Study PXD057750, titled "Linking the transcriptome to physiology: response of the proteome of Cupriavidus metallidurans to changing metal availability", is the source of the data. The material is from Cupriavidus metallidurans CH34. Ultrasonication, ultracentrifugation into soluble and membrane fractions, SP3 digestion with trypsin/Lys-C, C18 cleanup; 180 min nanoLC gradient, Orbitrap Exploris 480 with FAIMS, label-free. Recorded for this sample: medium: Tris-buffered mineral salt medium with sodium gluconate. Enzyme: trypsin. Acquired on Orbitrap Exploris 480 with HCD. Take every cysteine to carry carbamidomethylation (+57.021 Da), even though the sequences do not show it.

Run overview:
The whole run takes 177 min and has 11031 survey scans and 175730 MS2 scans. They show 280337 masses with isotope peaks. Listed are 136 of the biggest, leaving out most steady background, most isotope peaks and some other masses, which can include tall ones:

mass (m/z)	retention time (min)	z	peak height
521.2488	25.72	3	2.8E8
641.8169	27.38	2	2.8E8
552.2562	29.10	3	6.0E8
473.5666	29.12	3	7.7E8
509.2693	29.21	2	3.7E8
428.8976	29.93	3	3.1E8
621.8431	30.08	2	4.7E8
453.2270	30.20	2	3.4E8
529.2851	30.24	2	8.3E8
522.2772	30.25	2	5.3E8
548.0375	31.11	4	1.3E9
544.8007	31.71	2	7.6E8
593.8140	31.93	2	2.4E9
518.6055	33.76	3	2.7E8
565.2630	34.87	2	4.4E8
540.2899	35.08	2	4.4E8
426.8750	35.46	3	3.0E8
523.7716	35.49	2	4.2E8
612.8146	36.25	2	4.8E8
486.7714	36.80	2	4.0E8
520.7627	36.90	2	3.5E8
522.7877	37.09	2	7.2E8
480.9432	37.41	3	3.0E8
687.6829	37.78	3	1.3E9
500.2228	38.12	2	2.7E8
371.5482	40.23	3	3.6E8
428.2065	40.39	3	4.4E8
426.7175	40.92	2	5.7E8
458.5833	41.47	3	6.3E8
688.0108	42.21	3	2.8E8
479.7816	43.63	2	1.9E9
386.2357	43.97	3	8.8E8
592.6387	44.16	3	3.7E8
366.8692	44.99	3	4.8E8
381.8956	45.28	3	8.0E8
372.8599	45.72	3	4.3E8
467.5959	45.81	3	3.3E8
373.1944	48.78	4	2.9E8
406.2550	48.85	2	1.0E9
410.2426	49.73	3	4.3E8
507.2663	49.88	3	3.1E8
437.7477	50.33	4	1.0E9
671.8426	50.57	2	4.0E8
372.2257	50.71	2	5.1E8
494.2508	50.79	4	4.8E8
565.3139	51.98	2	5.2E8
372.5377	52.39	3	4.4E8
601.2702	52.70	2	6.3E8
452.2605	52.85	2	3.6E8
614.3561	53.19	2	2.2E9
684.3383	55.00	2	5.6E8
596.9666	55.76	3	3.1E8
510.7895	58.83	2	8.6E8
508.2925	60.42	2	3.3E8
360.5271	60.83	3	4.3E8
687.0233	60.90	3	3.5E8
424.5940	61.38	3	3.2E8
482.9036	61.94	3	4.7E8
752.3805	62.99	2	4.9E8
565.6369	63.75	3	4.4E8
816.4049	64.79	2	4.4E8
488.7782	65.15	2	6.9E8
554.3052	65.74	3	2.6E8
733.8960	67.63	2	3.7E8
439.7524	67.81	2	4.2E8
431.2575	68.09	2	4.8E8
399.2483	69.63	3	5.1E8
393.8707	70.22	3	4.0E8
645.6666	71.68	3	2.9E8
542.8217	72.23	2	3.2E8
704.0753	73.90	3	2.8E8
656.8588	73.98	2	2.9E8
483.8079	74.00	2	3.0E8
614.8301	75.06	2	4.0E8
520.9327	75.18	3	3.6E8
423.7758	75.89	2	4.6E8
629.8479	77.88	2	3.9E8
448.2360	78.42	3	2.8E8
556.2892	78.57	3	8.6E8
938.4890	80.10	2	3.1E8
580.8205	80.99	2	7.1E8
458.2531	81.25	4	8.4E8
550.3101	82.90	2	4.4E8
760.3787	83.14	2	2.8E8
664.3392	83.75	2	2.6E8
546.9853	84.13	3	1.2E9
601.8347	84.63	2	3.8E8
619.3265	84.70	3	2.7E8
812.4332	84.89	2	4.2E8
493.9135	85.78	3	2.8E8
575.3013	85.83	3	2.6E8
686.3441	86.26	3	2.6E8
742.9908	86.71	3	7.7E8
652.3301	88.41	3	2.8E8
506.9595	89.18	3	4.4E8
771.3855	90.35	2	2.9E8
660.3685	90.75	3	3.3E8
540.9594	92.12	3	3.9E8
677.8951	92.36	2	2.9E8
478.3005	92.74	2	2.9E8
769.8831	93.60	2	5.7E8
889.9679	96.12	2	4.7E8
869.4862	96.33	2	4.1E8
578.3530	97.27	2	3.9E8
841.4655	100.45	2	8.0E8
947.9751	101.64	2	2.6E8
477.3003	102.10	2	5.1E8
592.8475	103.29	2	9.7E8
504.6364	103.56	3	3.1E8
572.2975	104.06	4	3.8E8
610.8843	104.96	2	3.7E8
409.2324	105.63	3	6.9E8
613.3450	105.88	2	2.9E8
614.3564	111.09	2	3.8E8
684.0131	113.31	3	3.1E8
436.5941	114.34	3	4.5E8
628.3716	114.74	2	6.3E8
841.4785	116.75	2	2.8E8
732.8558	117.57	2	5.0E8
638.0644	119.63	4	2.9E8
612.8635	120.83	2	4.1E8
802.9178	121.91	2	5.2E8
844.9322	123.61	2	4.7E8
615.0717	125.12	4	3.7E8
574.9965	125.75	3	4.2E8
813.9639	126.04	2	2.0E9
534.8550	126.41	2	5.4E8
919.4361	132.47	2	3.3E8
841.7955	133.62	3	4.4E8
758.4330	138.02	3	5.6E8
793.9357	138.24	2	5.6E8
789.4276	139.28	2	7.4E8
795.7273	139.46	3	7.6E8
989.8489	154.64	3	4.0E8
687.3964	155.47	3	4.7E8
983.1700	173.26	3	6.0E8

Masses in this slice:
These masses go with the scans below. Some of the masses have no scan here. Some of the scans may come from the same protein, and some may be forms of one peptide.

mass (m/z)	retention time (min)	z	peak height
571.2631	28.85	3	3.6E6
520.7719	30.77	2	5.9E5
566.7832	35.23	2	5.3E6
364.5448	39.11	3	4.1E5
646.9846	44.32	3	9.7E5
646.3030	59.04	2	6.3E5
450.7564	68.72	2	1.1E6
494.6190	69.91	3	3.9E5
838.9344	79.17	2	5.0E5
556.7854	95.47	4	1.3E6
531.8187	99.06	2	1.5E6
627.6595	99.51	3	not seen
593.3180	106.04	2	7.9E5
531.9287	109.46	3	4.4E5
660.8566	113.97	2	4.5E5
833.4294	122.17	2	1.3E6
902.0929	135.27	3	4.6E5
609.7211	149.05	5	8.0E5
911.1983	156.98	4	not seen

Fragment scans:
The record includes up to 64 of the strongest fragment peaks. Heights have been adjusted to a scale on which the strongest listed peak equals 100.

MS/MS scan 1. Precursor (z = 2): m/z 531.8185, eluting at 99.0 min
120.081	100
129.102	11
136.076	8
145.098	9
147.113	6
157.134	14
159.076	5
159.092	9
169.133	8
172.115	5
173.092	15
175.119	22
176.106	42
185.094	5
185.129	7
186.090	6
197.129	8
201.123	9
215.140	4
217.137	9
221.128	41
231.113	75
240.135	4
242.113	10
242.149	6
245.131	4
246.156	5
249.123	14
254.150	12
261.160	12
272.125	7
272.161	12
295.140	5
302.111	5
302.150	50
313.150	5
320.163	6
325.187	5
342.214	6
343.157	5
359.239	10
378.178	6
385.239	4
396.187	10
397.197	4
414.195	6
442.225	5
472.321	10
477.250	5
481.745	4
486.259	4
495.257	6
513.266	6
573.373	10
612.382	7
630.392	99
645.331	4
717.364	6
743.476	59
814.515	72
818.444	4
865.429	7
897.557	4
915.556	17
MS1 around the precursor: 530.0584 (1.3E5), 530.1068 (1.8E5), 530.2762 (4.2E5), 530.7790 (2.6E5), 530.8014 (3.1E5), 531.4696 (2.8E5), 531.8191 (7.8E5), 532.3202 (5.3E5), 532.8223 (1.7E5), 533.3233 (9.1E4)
Best candidate: FTALGTLLAR
How sure: 99%
Annotation:
120.081 imm. F
145.098 int TA-CO
157.134 int AL-CO
159.076 int GT
173.092 int TA
175.119 y1
185.129 int AL
197.129 int TL-H2O
215.140 int TL
221.128 a2
231.113 b2-H2O
242.149 int ALG
246.156 y2
249.123 b2
254.150 int LGT-H2O
272.161 int LGT
302.150 b3-H2O
320.163 b3
342.214 y3-NH3
359.239 y3
472.321 y4
573.373 y5
612.382 y6-H2O
630.392 y6
743.476 y7
814.515 y8
897.557 y9-H2O
915.556 y9

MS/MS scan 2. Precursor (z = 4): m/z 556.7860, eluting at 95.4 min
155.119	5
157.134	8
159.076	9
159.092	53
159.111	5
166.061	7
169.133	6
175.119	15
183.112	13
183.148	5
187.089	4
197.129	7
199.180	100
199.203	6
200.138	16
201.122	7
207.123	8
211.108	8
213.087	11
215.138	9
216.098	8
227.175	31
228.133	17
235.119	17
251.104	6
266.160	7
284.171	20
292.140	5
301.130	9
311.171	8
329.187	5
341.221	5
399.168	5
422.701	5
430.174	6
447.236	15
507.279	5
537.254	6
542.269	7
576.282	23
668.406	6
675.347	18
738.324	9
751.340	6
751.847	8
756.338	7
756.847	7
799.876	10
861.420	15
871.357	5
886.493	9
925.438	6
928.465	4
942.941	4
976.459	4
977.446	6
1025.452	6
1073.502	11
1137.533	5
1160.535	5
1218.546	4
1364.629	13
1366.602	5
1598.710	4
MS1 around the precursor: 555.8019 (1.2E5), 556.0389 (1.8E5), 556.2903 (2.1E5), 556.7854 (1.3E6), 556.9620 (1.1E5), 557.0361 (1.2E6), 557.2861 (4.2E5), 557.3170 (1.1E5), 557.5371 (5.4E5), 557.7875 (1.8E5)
Best candidate: LILNTAPHGFSPDWVEYHK
How sure: 99%
Annotation:
159.092 imm. W
199.180 a2
200.138 int LN-CO
207.123 int PH-CO
213.087 int PD
216.098 int NT
227.175 b2
228.133 int LN
235.119 int PH
266.160 y2-H2O
284.171 y2
292.140 int PHG
301.130 int YH
399.168 int PDW
422.701 y6-NH3²⁺
430.174 int EYH
447.236 y3
537.254 y8²⁺
576.282 y4
675.347 y5
751.340 y12²⁺
751.847 y12²⁺ isotope
799.876 y13²⁺
861.420 y6
942.941 y16²⁺
976.459 y7
1073.502 y8
1160.535 y9
1364.629 y11
1598.710 y13

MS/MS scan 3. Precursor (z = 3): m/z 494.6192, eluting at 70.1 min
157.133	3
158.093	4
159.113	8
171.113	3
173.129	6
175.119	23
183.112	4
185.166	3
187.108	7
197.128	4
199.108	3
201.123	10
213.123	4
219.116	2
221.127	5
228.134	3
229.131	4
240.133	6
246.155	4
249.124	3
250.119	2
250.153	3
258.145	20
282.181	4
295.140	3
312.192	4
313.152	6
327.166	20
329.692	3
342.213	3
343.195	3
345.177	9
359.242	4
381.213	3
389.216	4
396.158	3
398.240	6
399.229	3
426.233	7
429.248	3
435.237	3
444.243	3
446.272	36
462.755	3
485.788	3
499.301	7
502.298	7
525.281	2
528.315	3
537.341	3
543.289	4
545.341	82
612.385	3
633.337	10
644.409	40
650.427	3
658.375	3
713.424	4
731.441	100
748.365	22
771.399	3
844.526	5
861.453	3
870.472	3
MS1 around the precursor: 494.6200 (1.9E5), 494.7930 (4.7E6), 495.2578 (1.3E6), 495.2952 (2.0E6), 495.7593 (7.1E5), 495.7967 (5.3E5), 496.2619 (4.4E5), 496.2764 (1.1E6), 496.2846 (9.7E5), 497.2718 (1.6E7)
Best candidate: ALREETAVLPGLGR
How sure: 90%
Annotation:
157.133 a2
158.093 y1-NH3
175.119 y1
250.153 y5²⁺
381.213 y11³⁺
499.301 y5
612.385 y6
771.399 b7
870.472 b8
Probably mixed in: SGLSVVSLAR (2+), giving y2 246.155, b3 258.145, b4 345.177, y3 359.242, y4 446.272, y5 545.341, y6 644.409, y7 731.441, y8 844.526

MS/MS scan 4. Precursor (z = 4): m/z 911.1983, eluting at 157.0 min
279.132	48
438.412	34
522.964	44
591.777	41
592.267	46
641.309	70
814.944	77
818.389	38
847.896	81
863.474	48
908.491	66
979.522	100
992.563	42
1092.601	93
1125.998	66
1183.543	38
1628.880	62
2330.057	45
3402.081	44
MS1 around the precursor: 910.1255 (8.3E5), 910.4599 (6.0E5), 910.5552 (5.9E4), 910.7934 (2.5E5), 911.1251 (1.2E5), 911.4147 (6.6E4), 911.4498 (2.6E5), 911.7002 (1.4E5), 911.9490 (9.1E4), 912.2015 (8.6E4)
Best candidate: RTEGEHAGTWGVIDANPASDADLWIAYSLLEAGR
How sure: 60%
Other candidates: something unlisted (confidence 40%)
Annotation:
591.777 b11²⁺
641.309 b12²⁺
847.896 b16²⁺
908.491 y8
979.522 y9
1092.601 y10
1125.998 b22²⁺

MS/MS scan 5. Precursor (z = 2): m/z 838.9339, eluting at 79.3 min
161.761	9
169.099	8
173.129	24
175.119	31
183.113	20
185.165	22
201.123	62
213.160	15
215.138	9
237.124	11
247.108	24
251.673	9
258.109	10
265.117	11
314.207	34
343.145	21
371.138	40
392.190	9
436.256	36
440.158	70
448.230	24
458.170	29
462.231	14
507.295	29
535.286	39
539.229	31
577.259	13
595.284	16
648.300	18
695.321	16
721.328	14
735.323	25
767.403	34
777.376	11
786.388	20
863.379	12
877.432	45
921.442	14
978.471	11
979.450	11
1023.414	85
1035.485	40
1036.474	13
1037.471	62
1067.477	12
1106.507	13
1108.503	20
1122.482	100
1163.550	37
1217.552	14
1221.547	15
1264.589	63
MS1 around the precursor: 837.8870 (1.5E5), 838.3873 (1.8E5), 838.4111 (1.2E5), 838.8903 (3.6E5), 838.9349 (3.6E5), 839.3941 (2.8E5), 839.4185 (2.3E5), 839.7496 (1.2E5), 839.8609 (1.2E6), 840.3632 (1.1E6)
Best candidate: TVLVTGAGGSIGSELCR
How sure: 99%
Annotation:
173.129 a2
175.119 y1
183.113 b2-H2O
201.123 b2
314.207 b3
448.230 y3
721.328 y6
921.442 y8
978.471 y9
1035.485 y10
1106.507 y11
1163.550 y12
1264.589 y13

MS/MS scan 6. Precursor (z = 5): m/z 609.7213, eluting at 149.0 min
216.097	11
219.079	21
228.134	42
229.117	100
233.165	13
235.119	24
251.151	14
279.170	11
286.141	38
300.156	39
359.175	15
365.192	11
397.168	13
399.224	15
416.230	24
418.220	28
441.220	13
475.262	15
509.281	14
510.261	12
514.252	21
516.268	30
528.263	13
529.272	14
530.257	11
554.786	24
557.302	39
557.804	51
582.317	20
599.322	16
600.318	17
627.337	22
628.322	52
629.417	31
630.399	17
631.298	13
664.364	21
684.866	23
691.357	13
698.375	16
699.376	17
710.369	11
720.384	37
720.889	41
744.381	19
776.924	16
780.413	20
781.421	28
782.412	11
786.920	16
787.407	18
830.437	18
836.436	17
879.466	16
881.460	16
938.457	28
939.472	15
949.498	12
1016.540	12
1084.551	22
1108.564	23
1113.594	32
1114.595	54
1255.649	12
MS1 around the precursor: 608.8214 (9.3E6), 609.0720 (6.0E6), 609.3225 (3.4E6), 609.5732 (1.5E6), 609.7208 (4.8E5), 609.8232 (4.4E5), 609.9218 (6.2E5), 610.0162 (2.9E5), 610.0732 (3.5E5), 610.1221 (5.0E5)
Best candidate: DLAAQKPAGYYSQVLALFGLGHLDGHFR
How sure: 90%
Annotation:
228.134 int GLG
229.117 b2
286.141 int LDG
300.156 b3
365.192 int GLGH
418.220 b9-NH3²⁺
441.220 y7²⁺
516.268 y4
554.786 y10²⁺
627.337 b6
628.322 y11²⁺
631.298 y5
684.866 y12²⁺
720.384 y13²⁺
720.889 y13²⁺ isotope
744.381 y6
776.924 y14²⁺
830.437 b16-NH3²⁺
938.457 y8
1108.564 y10
1255.649 y11

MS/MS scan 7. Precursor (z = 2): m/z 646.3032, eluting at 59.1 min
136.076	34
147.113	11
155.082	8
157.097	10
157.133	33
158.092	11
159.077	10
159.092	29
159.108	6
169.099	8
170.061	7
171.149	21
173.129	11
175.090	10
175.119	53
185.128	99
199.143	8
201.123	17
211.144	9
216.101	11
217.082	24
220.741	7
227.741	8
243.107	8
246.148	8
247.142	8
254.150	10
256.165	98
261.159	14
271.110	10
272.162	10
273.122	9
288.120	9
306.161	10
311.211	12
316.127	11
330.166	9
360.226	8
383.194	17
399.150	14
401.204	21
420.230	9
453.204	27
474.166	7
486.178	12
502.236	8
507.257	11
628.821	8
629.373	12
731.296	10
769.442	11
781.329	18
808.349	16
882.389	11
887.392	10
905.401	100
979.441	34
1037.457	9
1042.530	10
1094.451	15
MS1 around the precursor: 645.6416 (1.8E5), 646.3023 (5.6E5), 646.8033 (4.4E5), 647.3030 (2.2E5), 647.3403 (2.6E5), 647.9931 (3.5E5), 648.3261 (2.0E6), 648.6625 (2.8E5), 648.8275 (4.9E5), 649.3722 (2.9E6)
Best candidate: LAAMPGEDSSWK
How sure: 99%
Annotation:
147.113 y1
155.082 int PG
157.133 a2
159.092 imm. W
185.128 b2
256.165 b3
399.150 int PGED
453.204 y8²⁺
507.257 y4
808.349 y7
887.392 y8-H2O
905.401 y8

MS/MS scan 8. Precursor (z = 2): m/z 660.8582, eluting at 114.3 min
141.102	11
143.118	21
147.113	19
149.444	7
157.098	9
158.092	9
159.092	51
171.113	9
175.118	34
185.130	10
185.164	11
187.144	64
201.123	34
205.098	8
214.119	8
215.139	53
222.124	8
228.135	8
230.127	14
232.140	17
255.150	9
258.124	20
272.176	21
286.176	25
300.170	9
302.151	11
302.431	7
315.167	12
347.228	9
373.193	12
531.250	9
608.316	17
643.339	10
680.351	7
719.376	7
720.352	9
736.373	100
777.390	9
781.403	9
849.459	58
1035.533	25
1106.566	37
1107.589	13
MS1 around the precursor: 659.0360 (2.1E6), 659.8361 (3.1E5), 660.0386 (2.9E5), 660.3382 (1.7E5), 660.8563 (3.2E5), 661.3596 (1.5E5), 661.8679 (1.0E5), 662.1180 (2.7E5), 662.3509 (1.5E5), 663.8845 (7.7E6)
Best candidate: TLAWLGAFGQTR
How sure: 99%
Annotation:
143.118 int LG-CO
158.092 y1-NH3
159.092 imm. W
171.113 int LG
175.118 y1
185.130 int LA
187.144 a2
205.098 int FG
215.139 b2
230.127 int AW-CO
258.124 int AW
272.176 int WL-CO
286.176 b3
300.170 int WL
608.316 y5
736.373 y7
849.459 y8
1035.533 y9
1106.566 y10

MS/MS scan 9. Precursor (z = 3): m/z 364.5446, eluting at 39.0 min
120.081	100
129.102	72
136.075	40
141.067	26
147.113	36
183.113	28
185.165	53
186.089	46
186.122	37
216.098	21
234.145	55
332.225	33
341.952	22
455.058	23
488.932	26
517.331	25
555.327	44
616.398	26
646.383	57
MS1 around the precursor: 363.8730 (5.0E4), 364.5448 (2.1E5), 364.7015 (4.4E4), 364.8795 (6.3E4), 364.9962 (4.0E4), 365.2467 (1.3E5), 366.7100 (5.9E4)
Best candidate: no reliable match

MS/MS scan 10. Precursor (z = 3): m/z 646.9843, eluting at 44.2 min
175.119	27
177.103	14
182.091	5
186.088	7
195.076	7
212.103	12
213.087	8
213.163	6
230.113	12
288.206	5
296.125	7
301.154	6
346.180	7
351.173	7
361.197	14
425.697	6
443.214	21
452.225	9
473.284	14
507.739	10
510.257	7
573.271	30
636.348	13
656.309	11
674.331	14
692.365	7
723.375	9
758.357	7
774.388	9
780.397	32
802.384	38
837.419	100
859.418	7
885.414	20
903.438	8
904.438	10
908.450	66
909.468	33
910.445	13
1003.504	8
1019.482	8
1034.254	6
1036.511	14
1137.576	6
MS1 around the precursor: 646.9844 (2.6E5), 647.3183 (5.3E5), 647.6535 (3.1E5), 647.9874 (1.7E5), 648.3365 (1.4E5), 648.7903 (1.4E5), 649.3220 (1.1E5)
Best candidate: GFRPDTQTQAGGSYNAIR
How sure: 99%
Annotation:
175.119 y1
177.103 a2
186.088 int NA
212.103 int TQ-H2O
213.087 int PD
230.113 int TQ
288.206 y2
361.197 b3
443.214 b8-H2O²⁺
452.225 b8²⁺
473.284 y4
507.739 b9-NH3²⁺
510.257 y10-NH3²⁺
573.271 b5
636.348 y5
656.309 b6-H2O
674.331 b6
723.375 y6
774.388 a7
780.397 y7
802.384 b7
837.419 y8
859.418 y16-NH3²⁺
885.414 b8-H2O
903.438 b8
908.450 y9
1019.482 y10-NH3
1036.511 y10
1137.576 y11

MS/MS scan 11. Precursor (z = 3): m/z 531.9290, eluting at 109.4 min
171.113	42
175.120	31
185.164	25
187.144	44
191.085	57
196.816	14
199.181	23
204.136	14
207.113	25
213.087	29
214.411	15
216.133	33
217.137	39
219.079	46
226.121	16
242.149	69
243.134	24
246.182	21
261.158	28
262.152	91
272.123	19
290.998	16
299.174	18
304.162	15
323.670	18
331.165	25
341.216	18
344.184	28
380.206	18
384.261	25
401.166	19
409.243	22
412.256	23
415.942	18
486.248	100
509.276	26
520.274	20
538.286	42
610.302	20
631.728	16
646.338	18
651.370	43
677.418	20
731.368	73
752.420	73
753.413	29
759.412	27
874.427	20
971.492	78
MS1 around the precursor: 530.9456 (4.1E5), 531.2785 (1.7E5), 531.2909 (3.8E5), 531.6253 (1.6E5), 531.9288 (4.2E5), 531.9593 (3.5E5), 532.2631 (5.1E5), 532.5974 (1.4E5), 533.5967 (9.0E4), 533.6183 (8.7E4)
Best candidate: SGFSMLPDLHFTGGK
How sure: 99%
Annotation:
204.136 y2
261.158 y3
323.670 y6²⁺
380.206 y7²⁺
486.248 y9²⁺
509.276 y5
610.302 int PDLHF
646.338 y6
759.412 y7
874.427 y8
971.492 y9

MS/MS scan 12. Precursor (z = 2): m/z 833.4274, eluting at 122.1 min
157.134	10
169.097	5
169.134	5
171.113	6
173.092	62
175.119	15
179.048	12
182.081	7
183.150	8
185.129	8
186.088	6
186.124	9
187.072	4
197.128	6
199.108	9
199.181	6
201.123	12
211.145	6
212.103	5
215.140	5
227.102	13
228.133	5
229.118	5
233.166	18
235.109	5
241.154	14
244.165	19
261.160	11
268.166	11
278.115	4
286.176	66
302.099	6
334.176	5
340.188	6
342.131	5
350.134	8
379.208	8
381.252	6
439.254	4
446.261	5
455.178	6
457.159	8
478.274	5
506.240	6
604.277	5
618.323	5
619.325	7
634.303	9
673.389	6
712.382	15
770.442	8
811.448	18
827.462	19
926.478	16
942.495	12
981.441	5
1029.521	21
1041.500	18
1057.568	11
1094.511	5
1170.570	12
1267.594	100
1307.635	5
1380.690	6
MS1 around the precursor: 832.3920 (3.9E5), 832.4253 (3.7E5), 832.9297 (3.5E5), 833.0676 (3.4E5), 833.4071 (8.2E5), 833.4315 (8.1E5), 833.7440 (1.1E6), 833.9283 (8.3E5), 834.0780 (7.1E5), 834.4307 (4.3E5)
Best candidate: TALLPEDDVSFVGFR
How sure: 99%
Annotation:
157.134 int AL-CO
173.092 b2
175.119 y1
183.150 int LP-CO
185.129 int AL
199.108 int PE-CO
211.145 int LP
227.102 int PE
235.109 int SF
268.166 b3-H2O
286.176 b3
334.176 int VSF
340.188 int LPE
342.131 int PED
379.208 y3
381.252 b4-H2O
457.159 int PEDD
478.274 y4
634.303 y11²⁺
712.382 y6
811.448 y7
926.478 y8
1041.500 b10
1170.570 b11-H2O
1267.594 y11
1380.690 y12

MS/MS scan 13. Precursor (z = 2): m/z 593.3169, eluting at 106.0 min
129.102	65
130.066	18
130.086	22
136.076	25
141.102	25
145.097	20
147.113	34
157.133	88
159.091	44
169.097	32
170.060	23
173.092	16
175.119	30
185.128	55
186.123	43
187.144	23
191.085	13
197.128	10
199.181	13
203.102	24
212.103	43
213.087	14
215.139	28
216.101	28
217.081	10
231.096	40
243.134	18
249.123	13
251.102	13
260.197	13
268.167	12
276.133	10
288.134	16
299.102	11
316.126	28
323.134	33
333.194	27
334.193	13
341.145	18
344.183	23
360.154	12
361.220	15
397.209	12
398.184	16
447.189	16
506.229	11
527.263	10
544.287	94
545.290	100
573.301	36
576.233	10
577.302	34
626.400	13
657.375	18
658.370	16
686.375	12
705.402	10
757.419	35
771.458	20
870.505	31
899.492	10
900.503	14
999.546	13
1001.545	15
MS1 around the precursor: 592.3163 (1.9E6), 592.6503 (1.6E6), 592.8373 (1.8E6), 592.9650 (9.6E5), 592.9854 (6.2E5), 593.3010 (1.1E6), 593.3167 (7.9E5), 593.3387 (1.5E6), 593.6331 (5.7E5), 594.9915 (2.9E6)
Best candidate: WEIALPDVSR
How sure: 99%
Annotation:
159.091 imm. W
175.119 y1
288.134 a2
316.126 b2
361.220 y3
573.301 y5
686.375 y6
757.419 y7
870.505 y8
999.546 y9

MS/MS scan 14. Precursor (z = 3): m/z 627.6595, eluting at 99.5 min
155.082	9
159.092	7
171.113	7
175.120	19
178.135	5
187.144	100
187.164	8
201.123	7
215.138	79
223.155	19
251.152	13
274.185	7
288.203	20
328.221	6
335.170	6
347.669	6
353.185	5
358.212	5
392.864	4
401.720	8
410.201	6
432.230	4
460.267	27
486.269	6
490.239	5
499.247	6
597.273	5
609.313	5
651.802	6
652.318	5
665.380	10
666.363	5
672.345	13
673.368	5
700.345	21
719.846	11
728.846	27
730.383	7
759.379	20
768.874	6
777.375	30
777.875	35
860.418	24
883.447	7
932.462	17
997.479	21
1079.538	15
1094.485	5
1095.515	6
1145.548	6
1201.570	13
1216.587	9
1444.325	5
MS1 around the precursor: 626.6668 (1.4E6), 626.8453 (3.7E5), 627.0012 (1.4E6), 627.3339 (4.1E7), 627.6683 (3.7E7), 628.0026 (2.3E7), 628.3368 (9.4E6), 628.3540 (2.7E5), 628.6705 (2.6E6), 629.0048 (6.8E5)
Best candidate: TLLPGPTGFHTSPDVWR
How sure: 99%
Annotation:
155.082 int PG
159.092 imm. W
175.120 y1
187.144 a2
215.138 b2
328.221 b3
410.201 int PGPTG
460.267 y3
490.239 y8-H2O²⁺
499.247 y8²⁺
651.802 y11²⁺
672.345 y5
700.345 y12²⁺
719.846 y13-H2O²⁺
728.846 y13²⁺
759.379 y6
768.874 y14-NH3²⁺
777.375 y14²⁺
777.875 y14²⁺ isotope
860.418 y7
997.479 y8
1201.570 y10

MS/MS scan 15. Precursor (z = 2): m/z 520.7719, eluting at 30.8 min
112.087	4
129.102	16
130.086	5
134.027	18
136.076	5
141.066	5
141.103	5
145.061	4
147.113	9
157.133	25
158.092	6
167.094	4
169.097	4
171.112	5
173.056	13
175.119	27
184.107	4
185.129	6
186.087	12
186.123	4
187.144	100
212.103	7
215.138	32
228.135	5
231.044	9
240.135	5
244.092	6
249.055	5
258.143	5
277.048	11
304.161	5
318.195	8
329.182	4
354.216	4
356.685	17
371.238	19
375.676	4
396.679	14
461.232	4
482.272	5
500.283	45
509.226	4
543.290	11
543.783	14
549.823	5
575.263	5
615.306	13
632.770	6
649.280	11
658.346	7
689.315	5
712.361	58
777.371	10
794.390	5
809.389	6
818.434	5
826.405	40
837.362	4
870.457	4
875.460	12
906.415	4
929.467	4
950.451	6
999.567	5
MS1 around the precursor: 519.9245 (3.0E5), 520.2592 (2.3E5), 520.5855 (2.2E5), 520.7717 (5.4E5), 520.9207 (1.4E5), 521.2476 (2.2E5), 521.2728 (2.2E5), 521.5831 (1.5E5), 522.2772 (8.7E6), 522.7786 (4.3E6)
Best candidate: TLNPDEPVR
How sure: 99%
Annotation:
112.087 imm. R-NH3
158.092 y1-NH3
175.119 y1
184.107 int NP-CO
187.144 a2
212.103 int NP
215.138 b2
228.135 int LN
329.182 b3
354.216 y3-NH3
356.685 y6²⁺
371.238 y3
482.272 y4-H2O
500.283 y4
615.306 y5
712.361 y6
826.405 y7

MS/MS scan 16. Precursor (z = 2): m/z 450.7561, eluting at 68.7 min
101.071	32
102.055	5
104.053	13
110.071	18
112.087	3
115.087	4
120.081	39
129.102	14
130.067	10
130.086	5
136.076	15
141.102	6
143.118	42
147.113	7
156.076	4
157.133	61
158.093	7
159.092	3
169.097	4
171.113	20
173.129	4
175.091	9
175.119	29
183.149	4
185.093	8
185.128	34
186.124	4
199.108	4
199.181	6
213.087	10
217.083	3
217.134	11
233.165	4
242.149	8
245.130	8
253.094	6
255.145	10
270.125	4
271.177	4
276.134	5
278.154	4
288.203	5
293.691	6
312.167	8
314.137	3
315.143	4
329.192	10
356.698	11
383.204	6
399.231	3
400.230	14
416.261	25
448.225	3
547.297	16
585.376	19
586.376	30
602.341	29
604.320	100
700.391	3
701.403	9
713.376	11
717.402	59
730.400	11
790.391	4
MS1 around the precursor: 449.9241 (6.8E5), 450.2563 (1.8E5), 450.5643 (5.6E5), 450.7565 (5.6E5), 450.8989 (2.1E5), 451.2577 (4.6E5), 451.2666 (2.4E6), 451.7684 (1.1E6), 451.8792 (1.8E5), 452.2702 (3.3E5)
Best candidate: GLQWGALR
How sure: 85%
Other candidates: something unlisted (confidence 15%)
Annotation:
101.071 imm. Q
112.087 imm. R-NH3
143.118 a2
158.093 y1-NH3
159.092 imm. W
171.113 b2
175.119 y1
242.149 int GAL
271.177 a3
288.203 y2
315.143 int WGA
399.231 y4-NH3
416.261 y4
602.341 y5
713.376 y6-NH3
730.400 y6
Probably mixed in: ALIGFAGPR (2+), giving b2 185.128, y3 329.192, y4 400.230, y5 547.297, y6 604.320, y7 717.402

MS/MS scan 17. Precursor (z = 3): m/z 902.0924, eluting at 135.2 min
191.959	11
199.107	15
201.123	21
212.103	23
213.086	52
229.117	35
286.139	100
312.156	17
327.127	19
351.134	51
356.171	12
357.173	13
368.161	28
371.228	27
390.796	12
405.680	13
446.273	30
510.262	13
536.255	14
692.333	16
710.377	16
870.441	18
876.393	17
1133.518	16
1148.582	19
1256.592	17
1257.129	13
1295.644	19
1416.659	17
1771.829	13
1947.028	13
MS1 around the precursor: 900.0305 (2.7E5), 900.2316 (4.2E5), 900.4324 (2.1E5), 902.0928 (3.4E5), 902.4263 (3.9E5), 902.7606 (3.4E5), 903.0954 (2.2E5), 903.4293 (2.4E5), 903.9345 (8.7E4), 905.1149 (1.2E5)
Best candidate: none found

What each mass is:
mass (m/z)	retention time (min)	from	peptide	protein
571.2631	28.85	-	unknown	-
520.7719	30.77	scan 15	TLNPDEPVR	Sulfatase-modifying factor enzyme-like domain-containing protein (Q1LK84)
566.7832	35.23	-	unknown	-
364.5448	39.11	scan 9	unknown	-
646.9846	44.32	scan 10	GFRPDTQTQAGGSYNAIR	bcsZ
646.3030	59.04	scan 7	LAAMPGEDSSWK	bcsZ
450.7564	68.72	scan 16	GLQWGALR	Sulfatase-modifying factor enzyme-like domain-containing protein (Q1LK84)
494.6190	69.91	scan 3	ALREETAVLPGLGR	bcsZ
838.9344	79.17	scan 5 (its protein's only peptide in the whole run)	TVLVTGAGGSIGSELCR	Polysaccharide biosynthesis protein CapD-type (Q1LJT0) (rests on one peptide)
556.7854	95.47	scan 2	LILNTAPHGFSPDWVEYHK	bcsZ
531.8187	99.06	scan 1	FTALGTLLAR	bcsZ
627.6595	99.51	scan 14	TLLPGPTGFHTSPDVWR	bcsZ
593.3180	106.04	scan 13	WEIALPDVSR	Sulfatase-modifying factor enzyme-like domain-containing protein (Q1LK84)
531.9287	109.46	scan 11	SGFSMLPDLHFTGGK	Sulfatase-modifying factor enzyme-like domain-containing protein (Q1LK84)
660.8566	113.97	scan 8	TLAWLGAFGQTR	Sulfatase-modifying factor enzyme-like domain-containing protein (Q1LK84)
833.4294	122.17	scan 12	TALLPEDDVSFVGFR	Sulfatase-modifying factor enzyme-like domain-containing protein (Q1LK84)
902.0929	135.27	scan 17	unknown	-
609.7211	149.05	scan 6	DLAAQKPAGYYSQVLALFGLGHLDGHFR	bcsZ
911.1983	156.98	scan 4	RTEGEHAGTWGVIDANPASDADLWIAYSLLEAGR (uncertain)	bcsZ, if the peptide is right

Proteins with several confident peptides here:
- Scans 1, 2, 3, 6, 7, 10 and 14: 7 peptides of Glucanase (bcsZ, Q1LL46). These scans cover residues 147-156, 158-188, 202-213, 222-240, 243-260 and 341-368 of its 387 residues. Scan 4 may belong here too.
- Scans 8, 11, 12, 13, 15 and 16: 6 peptides of Sulfatase-modifying factor enzyme-like domain-containing protein (Rmet_2565, Q1LK84). These scans cover residues 2-16, 41-52, 122-131, 302-310, 343-350 and 400-414 of its 418 residues.